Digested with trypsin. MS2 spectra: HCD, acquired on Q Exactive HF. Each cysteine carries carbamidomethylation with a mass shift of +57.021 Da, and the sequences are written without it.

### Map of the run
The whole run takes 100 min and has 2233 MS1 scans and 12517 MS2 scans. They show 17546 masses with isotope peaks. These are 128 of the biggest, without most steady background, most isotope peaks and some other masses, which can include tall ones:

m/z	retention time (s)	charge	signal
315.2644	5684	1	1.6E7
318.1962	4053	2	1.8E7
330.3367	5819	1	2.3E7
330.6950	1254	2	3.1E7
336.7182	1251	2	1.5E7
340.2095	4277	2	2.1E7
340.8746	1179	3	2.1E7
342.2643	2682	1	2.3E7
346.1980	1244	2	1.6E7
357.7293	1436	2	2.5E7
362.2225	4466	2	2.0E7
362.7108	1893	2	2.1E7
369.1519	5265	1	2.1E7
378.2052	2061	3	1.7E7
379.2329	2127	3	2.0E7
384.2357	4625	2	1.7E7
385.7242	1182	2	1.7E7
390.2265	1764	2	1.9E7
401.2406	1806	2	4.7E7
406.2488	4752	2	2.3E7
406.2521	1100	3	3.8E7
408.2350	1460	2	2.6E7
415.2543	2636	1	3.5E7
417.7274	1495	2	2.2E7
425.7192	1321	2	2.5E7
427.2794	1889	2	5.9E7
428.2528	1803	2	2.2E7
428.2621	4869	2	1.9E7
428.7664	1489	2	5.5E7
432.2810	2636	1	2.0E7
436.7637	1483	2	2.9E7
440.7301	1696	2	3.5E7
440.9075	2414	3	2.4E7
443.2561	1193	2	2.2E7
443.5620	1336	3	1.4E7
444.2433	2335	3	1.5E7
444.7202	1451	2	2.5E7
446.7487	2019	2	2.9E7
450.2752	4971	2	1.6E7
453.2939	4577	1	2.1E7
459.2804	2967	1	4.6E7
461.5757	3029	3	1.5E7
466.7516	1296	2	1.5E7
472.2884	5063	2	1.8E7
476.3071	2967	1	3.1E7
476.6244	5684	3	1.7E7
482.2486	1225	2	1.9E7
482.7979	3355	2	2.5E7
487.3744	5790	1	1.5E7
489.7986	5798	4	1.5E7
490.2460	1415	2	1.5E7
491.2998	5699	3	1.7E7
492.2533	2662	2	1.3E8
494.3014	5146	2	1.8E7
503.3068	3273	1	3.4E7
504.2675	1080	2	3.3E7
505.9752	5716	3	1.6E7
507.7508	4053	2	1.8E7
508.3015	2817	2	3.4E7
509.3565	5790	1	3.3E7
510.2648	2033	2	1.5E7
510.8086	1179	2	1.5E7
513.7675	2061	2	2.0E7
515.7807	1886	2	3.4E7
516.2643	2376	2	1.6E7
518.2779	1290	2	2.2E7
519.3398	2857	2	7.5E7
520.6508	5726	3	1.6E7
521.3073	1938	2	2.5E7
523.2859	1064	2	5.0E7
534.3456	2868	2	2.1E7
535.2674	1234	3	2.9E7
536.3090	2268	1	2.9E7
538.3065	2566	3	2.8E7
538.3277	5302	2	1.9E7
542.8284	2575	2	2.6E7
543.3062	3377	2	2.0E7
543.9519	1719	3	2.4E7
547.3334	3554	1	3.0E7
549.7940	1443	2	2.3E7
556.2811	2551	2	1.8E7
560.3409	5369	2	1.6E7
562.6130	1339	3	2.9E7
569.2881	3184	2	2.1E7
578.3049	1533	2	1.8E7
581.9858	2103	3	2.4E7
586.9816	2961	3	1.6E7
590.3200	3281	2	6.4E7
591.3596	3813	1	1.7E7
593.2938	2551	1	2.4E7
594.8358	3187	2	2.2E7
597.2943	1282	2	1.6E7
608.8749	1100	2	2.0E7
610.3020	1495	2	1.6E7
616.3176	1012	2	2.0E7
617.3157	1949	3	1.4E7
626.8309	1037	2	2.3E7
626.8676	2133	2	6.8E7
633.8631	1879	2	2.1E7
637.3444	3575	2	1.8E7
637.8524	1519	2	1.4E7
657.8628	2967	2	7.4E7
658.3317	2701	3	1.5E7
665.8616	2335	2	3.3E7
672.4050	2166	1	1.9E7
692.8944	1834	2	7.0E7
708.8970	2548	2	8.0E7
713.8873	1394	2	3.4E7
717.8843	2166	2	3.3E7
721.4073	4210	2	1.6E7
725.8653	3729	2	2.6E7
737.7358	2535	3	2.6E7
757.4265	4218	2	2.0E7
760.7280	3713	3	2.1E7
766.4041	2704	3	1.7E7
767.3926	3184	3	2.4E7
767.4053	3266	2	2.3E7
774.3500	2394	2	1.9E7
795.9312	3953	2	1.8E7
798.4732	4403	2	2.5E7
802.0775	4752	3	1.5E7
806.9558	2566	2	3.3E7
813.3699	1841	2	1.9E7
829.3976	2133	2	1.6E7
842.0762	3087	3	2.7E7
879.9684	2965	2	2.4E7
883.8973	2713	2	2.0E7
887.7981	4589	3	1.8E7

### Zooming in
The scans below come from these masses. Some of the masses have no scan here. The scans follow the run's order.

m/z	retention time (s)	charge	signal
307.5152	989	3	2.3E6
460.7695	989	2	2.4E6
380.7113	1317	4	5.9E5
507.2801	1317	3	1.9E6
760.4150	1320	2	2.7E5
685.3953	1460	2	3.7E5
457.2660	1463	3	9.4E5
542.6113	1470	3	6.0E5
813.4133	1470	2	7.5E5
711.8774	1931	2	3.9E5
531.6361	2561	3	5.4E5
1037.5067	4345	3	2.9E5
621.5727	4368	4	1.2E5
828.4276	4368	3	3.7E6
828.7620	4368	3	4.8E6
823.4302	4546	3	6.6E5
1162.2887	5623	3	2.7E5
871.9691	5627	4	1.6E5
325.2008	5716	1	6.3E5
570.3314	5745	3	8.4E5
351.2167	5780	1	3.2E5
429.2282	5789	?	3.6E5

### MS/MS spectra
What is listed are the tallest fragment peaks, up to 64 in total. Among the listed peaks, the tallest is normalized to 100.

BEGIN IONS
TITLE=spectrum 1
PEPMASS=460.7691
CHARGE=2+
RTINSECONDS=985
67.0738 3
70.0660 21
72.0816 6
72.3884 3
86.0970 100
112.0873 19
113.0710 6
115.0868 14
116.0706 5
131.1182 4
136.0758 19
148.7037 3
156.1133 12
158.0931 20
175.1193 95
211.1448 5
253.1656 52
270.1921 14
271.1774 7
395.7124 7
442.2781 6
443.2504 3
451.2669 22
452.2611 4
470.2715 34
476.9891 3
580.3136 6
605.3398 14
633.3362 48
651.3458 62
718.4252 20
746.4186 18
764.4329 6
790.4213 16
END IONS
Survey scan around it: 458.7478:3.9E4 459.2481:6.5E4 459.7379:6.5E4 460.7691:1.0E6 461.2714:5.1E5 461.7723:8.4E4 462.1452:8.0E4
Interpreted peaks:
- 175.12: y1 +R
- 451.27: y3 +YL
- 580.31: y4 +E
- 651.35: y5 +A
- 270.19: b2 +LR
- 470.27: b4 +AE
- 633.34: b5 +Y
- 746.42: b6 +L
- 158.09: y1-NH3
- 271.18: y2-NH3
- 790.42: y6-NH3
- 395.71: y6-NH3²⁺
- 253.17: b2-NH3
- 442.28: a4
- 605.34: a5
- 718.43: a6
- 452.26: prec-NH3²⁺
- 86.10: immonium L/I
- 112.09: immonium R-NH3
- 136.08: immonium Y
Sequence: LRAEYLR
Probability: 98%

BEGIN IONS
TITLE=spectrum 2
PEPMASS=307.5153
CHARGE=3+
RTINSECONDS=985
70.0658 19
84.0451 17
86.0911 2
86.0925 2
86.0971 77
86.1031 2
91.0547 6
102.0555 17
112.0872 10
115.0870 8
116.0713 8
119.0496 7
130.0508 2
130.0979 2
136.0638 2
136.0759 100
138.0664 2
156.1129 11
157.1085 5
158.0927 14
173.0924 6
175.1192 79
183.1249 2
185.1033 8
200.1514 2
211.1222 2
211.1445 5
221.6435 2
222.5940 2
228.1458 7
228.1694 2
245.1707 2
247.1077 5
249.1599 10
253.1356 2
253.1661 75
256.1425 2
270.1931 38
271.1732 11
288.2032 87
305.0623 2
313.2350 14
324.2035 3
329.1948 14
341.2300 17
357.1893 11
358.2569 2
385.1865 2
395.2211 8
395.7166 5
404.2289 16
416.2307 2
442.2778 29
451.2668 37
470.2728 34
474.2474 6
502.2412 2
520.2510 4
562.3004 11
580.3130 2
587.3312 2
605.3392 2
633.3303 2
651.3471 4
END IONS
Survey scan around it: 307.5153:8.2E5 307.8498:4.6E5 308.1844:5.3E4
The same neutral mass as scan 1, in a different charge state and at about the same time. The peaks in common include that scan's b2, b4, b5, y1, y3, y4 and y5.
Interpreted peaks:
- 175.12: y1 +R
- 288.20: y2 +L
- 451.27: y3 +Y
- 580.31: y4 +E
- 651.35: y5 +A
- 404.23: y6²⁺ +R
- 270.19: b2 +LR
- 341.23: b3 +A
- 470.27: b4 +E
- 633.33: b5 +Y
- 157.11: y1-H2O
- 158.09: y1-NH3
- 271.17: y2-NH3
- 562.30: y4-H2O
- 395.22: y6-H2O²⁺
- 395.72: y6-NH3²⁺
- 253.17: b2-NH3
- 324.20: b3-NH3
- 313.24: a3
- 442.28: a4
- 605.34: a5
- 200.15: int RA-CO
- 228.15: int RA
- 357.19: int RAE
- 520.25: int RAEY
- 84.05: immonium E-H2O
- 86.10: immonium L/I
- 102.06: immonium E
- 112.09: immonium R-NH3
- 136.08: immonium Y
Sequence: LRAEYLR
Probability: 99%

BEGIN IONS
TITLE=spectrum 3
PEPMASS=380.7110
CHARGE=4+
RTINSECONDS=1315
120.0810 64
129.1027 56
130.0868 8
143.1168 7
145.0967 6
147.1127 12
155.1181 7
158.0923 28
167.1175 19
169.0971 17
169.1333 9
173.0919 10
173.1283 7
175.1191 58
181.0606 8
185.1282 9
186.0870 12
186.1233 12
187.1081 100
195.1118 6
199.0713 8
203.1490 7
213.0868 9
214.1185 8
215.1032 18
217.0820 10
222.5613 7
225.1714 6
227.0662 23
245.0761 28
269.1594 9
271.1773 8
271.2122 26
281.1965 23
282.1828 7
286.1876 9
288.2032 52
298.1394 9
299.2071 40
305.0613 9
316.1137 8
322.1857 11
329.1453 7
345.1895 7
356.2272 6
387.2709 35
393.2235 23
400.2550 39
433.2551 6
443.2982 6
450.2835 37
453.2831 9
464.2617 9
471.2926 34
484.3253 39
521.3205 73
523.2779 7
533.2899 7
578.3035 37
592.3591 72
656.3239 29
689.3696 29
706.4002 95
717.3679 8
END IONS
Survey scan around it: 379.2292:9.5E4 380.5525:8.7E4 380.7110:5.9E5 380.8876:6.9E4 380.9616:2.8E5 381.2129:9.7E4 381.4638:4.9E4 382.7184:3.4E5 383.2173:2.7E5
Interpreted peaks:
- 147.11: y1 +K
- 450.28: y3 +FR
- 521.32: y4 +A
- 592.36: y5 +A
- 706.40: y6 +N
- 269.16: y7³⁺ +V
- 186.12: b2 +KG
- 299.21: b3 +I
- 400.26: b4 +T
- 471.29: b5 +A
- 129.10: y1-H2O
- 130.09: y1-NH3
- 286.19: y2-NH3
- 433.26: y3-NH3
- 689.37: y6-NH3
- 345.19: y6-NH3²⁺
- 169.10: b2-NH3
- 281.20: b3-H2O
- 282.18: b3-NH3
- 453.28: b5-H2O
- 271.21: a3
- 443.30: a5
- 145.10: int TA-CO
- 158.09: int NA-CO
- 173.09: int TA
- 186.09: int NA
- 187.11: int DV-CO
- 214.12: int VN
- 215.10: int DV
- 217.08: int ED-CO
- 227.07: int ED-H2O
- 245.08: int ED
- 316.11: int AED
- 329.15: int DVN
- 120.08: immonium F
Sequence: KGITAEDVNAAFRK
Probability: 99%

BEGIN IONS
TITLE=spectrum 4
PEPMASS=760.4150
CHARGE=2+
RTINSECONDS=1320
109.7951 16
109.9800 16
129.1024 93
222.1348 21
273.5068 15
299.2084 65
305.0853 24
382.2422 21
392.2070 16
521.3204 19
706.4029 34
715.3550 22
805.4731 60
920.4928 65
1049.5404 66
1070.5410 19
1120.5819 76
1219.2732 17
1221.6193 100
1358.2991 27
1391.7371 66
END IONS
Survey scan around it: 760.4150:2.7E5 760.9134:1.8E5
The same neutral mass as scan 3, in a different charge state and at about the same time. Recurring here: that scan's b3, y4 and y6.
Interpreted peaks:
- 521.32: y4
- 706.40: y6 +NA
- 805.47: y7 +V
- 920.49: y8 +D
- 1049.54: y9 +E
- 1120.58: y10 +A
- 1221.62: y11 +T
- 1391.74: y13 +GI
- 299.21: b3 +KGI
- 715.36: b7
- 1070.54: b11
- 129.10: y1-H2O
- 382.24: b4-H2O
Sequence: KGITAEDVNAAFRK
Probability: 99%

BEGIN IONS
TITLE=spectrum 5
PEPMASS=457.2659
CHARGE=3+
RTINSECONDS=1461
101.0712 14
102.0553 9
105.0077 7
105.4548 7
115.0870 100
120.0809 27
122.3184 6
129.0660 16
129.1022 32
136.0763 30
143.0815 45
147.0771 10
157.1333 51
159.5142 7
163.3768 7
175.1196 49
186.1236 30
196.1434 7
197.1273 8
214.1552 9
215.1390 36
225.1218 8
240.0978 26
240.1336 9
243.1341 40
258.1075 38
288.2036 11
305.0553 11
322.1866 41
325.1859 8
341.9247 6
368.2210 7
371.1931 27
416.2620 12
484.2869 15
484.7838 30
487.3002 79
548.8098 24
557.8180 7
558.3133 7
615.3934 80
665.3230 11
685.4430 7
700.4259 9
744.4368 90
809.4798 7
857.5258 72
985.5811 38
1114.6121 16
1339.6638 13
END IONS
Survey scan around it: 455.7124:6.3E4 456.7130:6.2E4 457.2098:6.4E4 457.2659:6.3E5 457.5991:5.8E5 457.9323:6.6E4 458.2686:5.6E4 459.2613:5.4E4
Interpreted peaks:
- 175.12: y1 +R
- 288.20: y2 +I
- 416.26: y3 +Q
- 487.30: y4 +A
- 615.39: y5 +K
- 744.44: y6 +E
- 857.53: y7 +L
- 985.58: y8 +Q
- 557.82: y9²⁺ +E
- 143.08: b2 +AA
- 484.29: y8-H2O²⁺
- 484.78: y8-NH3²⁺
- 548.81: y9-H2O²⁺
- 115.09: a2
- 215.14: int IE-CO
- 225.12: int IE-H2O
- 240.10: int EQ-H2O
- 243.13: int IE
- 258.11: int EQ
- 371.19: int IEQ
- 101.07: immonium Q
- 102.06: immonium E
Sequence: AAIEQLEKAQIR
Probability: 99%

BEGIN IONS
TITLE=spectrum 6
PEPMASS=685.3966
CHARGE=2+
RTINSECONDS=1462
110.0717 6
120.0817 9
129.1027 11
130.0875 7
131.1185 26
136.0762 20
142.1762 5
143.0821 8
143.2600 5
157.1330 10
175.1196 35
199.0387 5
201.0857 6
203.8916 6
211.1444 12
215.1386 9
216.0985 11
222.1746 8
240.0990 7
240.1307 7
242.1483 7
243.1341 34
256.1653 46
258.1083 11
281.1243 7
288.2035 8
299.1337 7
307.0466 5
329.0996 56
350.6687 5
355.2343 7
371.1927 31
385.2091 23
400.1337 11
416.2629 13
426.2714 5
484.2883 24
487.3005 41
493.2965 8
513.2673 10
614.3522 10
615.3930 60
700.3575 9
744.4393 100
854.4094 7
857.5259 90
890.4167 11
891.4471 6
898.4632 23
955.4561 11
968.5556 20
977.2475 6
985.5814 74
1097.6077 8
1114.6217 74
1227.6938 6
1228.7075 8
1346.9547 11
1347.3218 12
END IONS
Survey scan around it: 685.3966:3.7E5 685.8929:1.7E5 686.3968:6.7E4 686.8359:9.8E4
Same neutral mass as scan 5, at another charge and at about the same time. The peaks in common include that scan's y1, y2, y3, y4, y5, y6, y7 and y8.
Interpreted peaks:
- 175.12: y1 +R
- 288.20: y2 +I
- 416.26: y3 +Q
- 487.30: y4 +A
- 615.39: y5 +K
- 744.44: y6 +E
- 857.53: y7 +L
- 985.58: y8 +Q
- 493.30: y8²⁺
- 1114.62: y9 +E
- 614.35: y10²⁺ +I
- 143.08: b2 +AA
- 256.17: b3 +I
- 385.21: b4 +E
- 513.27: b5 +Q
- 968.56: y8-NH3
- 484.29: y8-H2O²⁺
- 1097.61: y9-NH3
- 215.14: int IE-CO
- 240.10: int EQ-H2O
- 242.15: int QL
- 243.13: int IE
- 258.11: int EQ
- 371.19: int IEQ
Sequence: AAIEQLEKAQIR
Probability: 99%

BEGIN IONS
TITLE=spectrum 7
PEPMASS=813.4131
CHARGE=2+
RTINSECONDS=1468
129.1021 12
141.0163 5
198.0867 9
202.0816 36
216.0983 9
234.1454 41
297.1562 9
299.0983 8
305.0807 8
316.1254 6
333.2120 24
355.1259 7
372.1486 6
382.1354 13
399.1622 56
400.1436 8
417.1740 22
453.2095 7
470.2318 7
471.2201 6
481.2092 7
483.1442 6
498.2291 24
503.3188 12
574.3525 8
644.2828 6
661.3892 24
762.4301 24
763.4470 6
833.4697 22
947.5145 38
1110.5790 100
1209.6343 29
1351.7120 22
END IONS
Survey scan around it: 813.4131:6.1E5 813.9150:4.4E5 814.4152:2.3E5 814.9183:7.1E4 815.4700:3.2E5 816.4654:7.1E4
Interpreted peaks:
- 234.15: y2 +SK
- 333.21: y3 +V
- 503.32: y5 +GI
- 574.35: y6 +A
- 661.39: y7 +S
- 762.43: y8 +T
- 833.47: y9 +A
- 947.51: y10 +N
- 1110.58: y11 +Y
- 1209.63: y12 +V
- 202.08: b2 +SN
- 316.13: b3 +N
- 417.17: b4 +T
- 129.10: y1-H2O
- 299.10: b3-NH3
- 399.16: b4-H2O
- 400.14: b4-NH3
- 498.23: b5-H2O
- 198.09: int NT-H2O
- 216.10: int NT
Sequence: SNNTVYNATSAGIVSK
Probability: 99%

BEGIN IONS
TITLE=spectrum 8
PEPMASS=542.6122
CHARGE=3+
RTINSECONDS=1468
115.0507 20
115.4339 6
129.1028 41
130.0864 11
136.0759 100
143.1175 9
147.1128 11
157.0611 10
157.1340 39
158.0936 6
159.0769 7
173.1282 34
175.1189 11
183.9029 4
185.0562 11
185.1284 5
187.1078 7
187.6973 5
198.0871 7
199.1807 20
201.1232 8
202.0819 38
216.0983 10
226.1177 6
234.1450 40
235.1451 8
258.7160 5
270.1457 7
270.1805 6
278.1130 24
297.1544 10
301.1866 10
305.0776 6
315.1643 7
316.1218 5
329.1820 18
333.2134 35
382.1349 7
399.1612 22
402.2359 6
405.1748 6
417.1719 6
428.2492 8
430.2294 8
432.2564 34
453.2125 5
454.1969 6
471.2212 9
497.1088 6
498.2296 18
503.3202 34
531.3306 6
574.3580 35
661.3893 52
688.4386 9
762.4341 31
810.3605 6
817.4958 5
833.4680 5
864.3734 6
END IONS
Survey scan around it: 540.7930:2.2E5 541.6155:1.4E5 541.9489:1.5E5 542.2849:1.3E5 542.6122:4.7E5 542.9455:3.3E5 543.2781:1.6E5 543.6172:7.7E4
Same neutral mass as scan 7, at another charge and at about the same time. Recurring here: that scan's b4, y2, y3, y5, y6, y7, y8 and y9.
Interpreted peaks:
- 147.11: y1 +K
- 234.15: y2 +S
- 333.21: y3 +V
- 503.32: y5 +GI
- 574.36: y6 +A
- 661.39: y7 +S
- 762.43: y8 +T
- 833.47: y9 +A
- 202.08: b2 +SN
- 316.12: b3 +N
- 417.17: b4 +T
- 864.37: b8
- 129.10: y1-H2O
- 130.09: y1-NH3
- 185.06: b2-NH3
- 399.16: b4-H2O
- 498.23: b5-H2O
- 159.08: int SA
- 173.13: int TV-CO
- 187.11: int VS
- 198.09: int NT-H2O
- 201.12: int TV
- 216.10: int NT
- 270.18: int GIV
- 278.11: int YN
- 297.15: int NTV-H2O
- 315.16: int NTV
- 329.18: int SAGI
- 136.08: immonium Y
Sequence: SNNTVYNATSAGIVSK
Probability: 99%

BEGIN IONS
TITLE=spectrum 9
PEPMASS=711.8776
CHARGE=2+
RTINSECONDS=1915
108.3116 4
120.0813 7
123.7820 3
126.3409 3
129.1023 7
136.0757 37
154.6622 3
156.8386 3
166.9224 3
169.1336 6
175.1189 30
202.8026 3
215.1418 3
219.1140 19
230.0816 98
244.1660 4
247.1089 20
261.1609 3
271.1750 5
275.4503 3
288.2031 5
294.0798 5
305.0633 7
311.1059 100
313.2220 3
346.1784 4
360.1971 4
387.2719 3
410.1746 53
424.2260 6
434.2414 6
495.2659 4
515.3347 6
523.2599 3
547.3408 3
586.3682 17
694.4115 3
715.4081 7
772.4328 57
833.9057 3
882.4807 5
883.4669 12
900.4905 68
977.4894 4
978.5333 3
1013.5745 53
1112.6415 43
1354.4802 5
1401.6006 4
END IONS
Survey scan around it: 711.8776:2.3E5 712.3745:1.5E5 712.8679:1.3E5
Interpreted peaks:
- 175.12: y1 +R
- 288.20: y2 +I
- 387.27: y3 +V
- 515.33: y5 +GA
- 586.37: y6 +A
- 715.41: y7 +E
- 772.43: y8 +G
- 900.49: y9 +Q
- 1013.57: y10 +I
- 1112.64: y11 +V
- 311.11: b2 +YM(+15.99)
- 410.17: b3 +V
- 523.26: b4 +I
- 271.18: y2-NH3
- 882.48: y9-H2O
- 883.47: y9-NH3
- 247.11: b2-CH4SO
- 346.18: b3-CH4SO
- 495.27: a4
- 360.20: int M(+15.99)VI
- 136.08: immonium Y
Sequence: YM(+15.99)VIQGEAGAVIR
Probability: 99%

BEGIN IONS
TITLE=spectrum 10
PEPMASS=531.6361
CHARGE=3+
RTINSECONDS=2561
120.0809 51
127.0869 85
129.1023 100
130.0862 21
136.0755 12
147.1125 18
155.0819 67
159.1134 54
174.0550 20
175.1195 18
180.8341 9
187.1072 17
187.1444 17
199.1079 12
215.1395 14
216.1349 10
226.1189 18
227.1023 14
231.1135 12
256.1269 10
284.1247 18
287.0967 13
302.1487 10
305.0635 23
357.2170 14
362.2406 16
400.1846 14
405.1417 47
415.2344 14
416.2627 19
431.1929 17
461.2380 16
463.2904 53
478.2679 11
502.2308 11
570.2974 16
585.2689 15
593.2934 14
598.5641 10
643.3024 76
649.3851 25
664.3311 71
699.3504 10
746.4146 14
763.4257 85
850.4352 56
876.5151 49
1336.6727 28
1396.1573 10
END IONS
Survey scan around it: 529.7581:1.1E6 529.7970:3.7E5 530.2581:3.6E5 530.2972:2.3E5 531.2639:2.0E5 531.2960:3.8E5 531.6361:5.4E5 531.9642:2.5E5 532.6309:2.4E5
Interpreted peaks:
- 147.11: y1 +K
- 362.24: y3 +SK
- 463.29: y4 +T
- 649.39: y6 +SV
- 763.43: y7 +N
- 876.52: y8 +I
- 155.08: b2 +GP
- 284.12: b3 +E
- 431.19: b4 +F
- 502.23: b5 +A
- 129.10: y1-H2O
- 130.09: y1-NH3
- 585.27: b6-H2O
- 127.09: a2
- 256.13: a3
- 159.11: int SV-CO
- 187.11: int SV
- 187.14: int TI-CO
- 199.11: int PE-CO
- 215.14: int TI
- 216.13: int SK
- 227.10: int PE
- 120.08: immonium F
Sequence: GPEFATIINSVTSKK with an M+1 precursor
Probability: 90%

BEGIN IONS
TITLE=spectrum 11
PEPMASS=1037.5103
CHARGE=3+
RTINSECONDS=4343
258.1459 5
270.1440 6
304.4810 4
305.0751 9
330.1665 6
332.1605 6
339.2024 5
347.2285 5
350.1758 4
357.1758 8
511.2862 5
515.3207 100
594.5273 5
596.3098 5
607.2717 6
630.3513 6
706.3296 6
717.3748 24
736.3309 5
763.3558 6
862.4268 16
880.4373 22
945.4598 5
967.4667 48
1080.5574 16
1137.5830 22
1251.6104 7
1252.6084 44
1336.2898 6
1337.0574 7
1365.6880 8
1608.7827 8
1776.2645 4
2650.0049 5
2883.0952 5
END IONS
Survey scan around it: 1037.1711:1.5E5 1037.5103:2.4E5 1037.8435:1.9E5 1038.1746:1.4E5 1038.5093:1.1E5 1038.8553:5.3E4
Interpreted peaks:
- 347.23: y3 +TVK
- 515.32: y5 +PA
- 630.35: y6 +D
- 717.37: y7 +S
- 880.44: y8 +Y
- 967.47: y9 +S
- 1080.56: y10 +L
- 1137.58: y11 +G
- 1252.61: y12 +N(+0.98)
- 1365.69: y13 +L
- 1608.78: y16 +GGE
- 350.18: b3 +YSV
- 607.27: b5 +EQ
- 706.33: b6 +V
- 763.36: b7 +G
- 862.43: b8 +V
- 332.16: b3-H2O
- 945.46: b9-H2O
- 258.15: int GVT
- 270.14: int PAT
- 330.17: int TVE
- 357.18: int VEQ
Sequence: YSVEQVGVTVEFYGGELN(+0.98)GLSYSDPATVK with an M+1 precursor
Probability: 90%

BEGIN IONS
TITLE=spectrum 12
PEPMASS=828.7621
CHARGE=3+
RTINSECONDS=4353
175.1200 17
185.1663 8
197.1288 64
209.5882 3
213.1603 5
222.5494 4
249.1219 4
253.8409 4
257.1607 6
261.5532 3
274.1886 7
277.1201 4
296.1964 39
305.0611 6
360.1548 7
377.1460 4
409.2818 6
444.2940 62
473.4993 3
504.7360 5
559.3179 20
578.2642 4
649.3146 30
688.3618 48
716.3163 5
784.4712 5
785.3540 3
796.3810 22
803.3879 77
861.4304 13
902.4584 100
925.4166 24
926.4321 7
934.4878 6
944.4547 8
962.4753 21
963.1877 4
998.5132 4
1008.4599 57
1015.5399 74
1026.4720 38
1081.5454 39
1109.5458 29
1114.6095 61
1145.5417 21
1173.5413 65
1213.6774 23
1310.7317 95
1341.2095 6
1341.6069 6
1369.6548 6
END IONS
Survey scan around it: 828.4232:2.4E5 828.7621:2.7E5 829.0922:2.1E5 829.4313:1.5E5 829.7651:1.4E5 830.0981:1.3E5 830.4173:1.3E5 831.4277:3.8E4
Interpreted peaks:
- 175.12: y1 +R
- 274.19: y2 +V
- 444.29: y4 +GI
- 559.32: y5 +D
- 688.36: y6 +E
- 803.39: y7 +D
- 902.46: y8 +V
- 1015.54: y9 +L
- 1114.61: y10 +V
- 1213.68: y11 +V
- 1310.73: y12 +P
- 649.31: b5
- 796.38: b6 +F
- 925.42: b7 +E
- 1026.47: b8 +T
- 1173.54: b9 +F
- 1369.65: b11 +PV
- 257.16: y2-NH3
- 998.51: y9-NH3
- 861.43: b7-CH4SO
- 962.48: b8-CH4SO
- 1008.46: b8-H2O
- 504.74: b8-H2O²⁺
- 1109.55: b9-CH4SO
- 578.26: b9-H2O²⁺
- 1145.54: a9
- 185.17: int VL-CO
- 197.13: int PV
- 213.16: int VL
- 249.12: int TF
- 277.12: int FE
- 296.20: int PVV
- 409.28: int PVVL
Sequence: RM(+15.99)PTFFETFPVVLVDEDGIVR with an M+1 precursor
Probability: 99%

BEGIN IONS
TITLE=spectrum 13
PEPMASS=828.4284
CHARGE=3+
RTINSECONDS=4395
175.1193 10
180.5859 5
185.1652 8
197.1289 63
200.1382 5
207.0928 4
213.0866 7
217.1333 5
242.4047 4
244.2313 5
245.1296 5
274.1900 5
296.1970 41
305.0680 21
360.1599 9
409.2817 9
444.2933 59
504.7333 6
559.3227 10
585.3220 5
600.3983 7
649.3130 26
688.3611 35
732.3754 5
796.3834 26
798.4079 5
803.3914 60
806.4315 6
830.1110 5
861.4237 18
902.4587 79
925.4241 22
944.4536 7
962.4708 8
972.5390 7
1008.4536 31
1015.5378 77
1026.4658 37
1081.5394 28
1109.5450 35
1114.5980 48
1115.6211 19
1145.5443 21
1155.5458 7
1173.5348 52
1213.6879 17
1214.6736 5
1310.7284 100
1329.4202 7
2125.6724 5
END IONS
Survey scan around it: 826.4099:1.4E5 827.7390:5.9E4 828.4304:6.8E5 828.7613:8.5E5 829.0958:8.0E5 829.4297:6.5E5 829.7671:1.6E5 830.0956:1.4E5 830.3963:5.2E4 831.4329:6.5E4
Interpreted peaks:
- 175.12: y1 +R
- 274.19: y2 +V
- 444.29: y4 +GI
- 559.32: y5 +D
- 688.36: y6 +E
- 803.39: y7 +D
- 902.46: y8 +V
- 1015.54: y9 +L
- 1114.60: y10 +V
- 1213.69: y11 +V
- 1310.73: y12 +P
- 649.31: b5
- 796.38: b6 +F
- 925.42: b7 +E
- 1026.47: b8 +T
- 1173.53: b9 +F
- 861.42: b7-CH4SO
- 962.47: b8-CH4SO
- 1008.45: b8-H2O
- 504.73: b8-H2O²⁺
- 1109.55: b9-CH4SO
- 1155.55: b9-H2O
- 1145.54: a9
- 197.13: int PV
- 217.13: int FP-CO
- 245.13: int FP
- 296.20: int PVV
- 409.28: int PVVL
Sequence: RM(+15.99)PTFFETFPVVLVDEDGIVR
Probability: 99%

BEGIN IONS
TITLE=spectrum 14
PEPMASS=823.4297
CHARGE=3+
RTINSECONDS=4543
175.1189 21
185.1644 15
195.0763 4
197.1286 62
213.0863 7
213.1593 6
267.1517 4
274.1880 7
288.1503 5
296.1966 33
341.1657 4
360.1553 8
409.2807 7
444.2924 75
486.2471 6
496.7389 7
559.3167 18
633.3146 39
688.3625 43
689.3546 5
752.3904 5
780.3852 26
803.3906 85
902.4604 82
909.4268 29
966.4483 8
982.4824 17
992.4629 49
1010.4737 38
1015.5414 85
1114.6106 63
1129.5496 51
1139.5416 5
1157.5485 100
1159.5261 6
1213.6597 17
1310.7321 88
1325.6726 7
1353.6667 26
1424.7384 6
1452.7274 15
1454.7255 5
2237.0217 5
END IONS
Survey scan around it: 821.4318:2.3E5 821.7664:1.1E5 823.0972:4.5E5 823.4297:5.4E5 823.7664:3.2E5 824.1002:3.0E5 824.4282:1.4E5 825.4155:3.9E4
Interpreted peaks:
- 175.12: y1 +R
- 274.19: y2 +V
- 444.29: y4 +GI
- 559.32: y5 +D
- 688.36: y6 +E
- 803.39: y7 +D
- 902.46: y8 +V
- 1015.54: y9 +L
- 1114.61: y10 +V
- 1310.73: y12 +PV
- 288.15: b2 +RM
- 486.25: b4 +PT
- 633.31: b5 +F
- 780.39: b6 +F
- 909.43: b7 +E
- 1010.47: b8 +T
- 1157.55: b9 +F
- 1353.67: b11 +PV
- 1452.73: b12 +V
- 992.46: b8-H2O
- 496.74: b8-H2O²⁺
- 1139.54: b9-H2O
- 752.39: a6
- 982.48: a8
- 1129.55: a9
- 1325.67: a11
- 1424.74: a12
- 185.16: int VL-CO
- 197.13: int PV
- 213.16: int VL
- 296.20: int PVV
- 409.28: int PVVL
Sequence: RMPTFFETFPVVLVDEDGIVR with an M+1 precursor
Probability: 99%

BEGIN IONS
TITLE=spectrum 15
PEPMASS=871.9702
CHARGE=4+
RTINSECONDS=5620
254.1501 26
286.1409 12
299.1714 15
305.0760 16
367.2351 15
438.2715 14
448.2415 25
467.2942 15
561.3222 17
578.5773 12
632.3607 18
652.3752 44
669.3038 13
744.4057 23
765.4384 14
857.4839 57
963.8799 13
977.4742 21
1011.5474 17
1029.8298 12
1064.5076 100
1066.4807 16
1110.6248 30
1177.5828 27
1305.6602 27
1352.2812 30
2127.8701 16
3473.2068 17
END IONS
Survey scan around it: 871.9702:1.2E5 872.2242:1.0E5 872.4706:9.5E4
Interpreted peaks:
- 448.24: y4
- 561.32: y5 +I
- 632.36: y6 +A
- 977.47: y9 +SEE
- 1064.51: y10 +S
- 299.17: b3 +IQG
- 744.41: b8
- 857.48: b9 +I
- 1011.55: b11 +PG
- 1110.62: b12 +V
- 254.15: int PGV
- 286.14: int EVG
- 367.24: int IPGV
Sequence: IQGIGAGFIPGVLEVGLIDEVIQVSSEEAIETAK with an M+3 precursor
Probability: 60%
Also possible: IQGIGAGFIPGVLEVGLIDEVIQ(+0.98)VSSEEAIETAK with an M+2 precursor (30%)
The extra dalton could be deamidation or an isotope peak.

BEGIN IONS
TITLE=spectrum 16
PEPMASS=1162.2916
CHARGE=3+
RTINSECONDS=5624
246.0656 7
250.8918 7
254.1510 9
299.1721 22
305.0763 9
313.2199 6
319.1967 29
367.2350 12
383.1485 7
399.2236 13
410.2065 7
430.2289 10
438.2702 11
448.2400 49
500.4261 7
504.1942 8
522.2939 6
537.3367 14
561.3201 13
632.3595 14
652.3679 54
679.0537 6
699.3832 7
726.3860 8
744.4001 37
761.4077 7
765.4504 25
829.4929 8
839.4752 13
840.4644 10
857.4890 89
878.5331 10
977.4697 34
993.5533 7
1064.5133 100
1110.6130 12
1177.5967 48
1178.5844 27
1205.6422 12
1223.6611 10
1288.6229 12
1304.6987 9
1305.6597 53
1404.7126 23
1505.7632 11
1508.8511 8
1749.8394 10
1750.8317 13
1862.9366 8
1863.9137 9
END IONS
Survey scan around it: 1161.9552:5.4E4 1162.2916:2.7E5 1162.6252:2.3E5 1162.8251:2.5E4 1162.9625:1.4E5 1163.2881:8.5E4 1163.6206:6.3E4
Interpreted peaks:
- 319.20: y3 +TAK
- 448.24: y4 +E
- 561.32: y5 +I
- 632.36: y6 +A
- 761.41: y7 +E
- 977.47: y9 +SE
- 1064.51: y10 +S
- 1404.71: y13 +IQV
- 299.17: b3 +IQG
- 744.40: b8
- 857.49: b9 +I
- 1110.61: b12 +PGV
- 1508.85: b16
- 430.23: y4-H2O
- 1304.70: y25-NH3²⁺
- 522.29: b6-H2O
- 726.39: b8-H2O
- 839.48: b9-H2O
- 840.46: b9-NH3
- 993.55: b11-H2O
- 829.49: a9
- 254.15: int PGV
- 367.24: int IPGV
- 399.22: int GVLE
Sequence: IQGIGAGFIPGVLEVGLIDEVIQVSSEEAIETAK with an M+3 precursor
Probability: 90%

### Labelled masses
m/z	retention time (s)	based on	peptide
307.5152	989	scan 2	LRAEYLR
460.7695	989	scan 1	LRAEYLR
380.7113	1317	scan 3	KGITAEDVNAAFRK
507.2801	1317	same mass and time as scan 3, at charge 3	KGITAEDVNAAFRK
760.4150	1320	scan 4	KGITAEDVNAAFRK
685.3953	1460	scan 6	AAIEQLEKAQIR
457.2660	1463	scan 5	AAIEQLEKAQIR
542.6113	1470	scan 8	SNNTVYNATSAGIVSK
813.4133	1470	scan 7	SNNTVYNATSAGIVSK
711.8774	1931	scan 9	YM(+15.99)VIQGEAGAVIR
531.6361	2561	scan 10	GPEFATIINSVTSKK with an M+1 precursor
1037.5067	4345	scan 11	YSVEQVGVTVEFYGGELN(+0.98)GLSYSDPATVK with an M+1 precursor
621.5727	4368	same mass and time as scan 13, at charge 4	RM(+15.99)PTFFETFPVVLVDEDGIVR
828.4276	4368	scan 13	RM(+15.99)PTFFETFPVVLVDEDGIVR
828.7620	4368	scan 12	RM(+15.99)PTFFETFPVVLVDEDGIVR with an M+1 precursor
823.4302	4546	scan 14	RMPTFFETFPVVLVDEDGIVR with an M+1 precursor
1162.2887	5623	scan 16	IQGIGAGFIPGVLEVGLIDEVIQVSSEEAIETAK with an M+3 precursor
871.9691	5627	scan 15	IQGIGAGFIPGVLEVGLIDEVIQVSSEEAIETAK with an M+3 precursor (uncertain)
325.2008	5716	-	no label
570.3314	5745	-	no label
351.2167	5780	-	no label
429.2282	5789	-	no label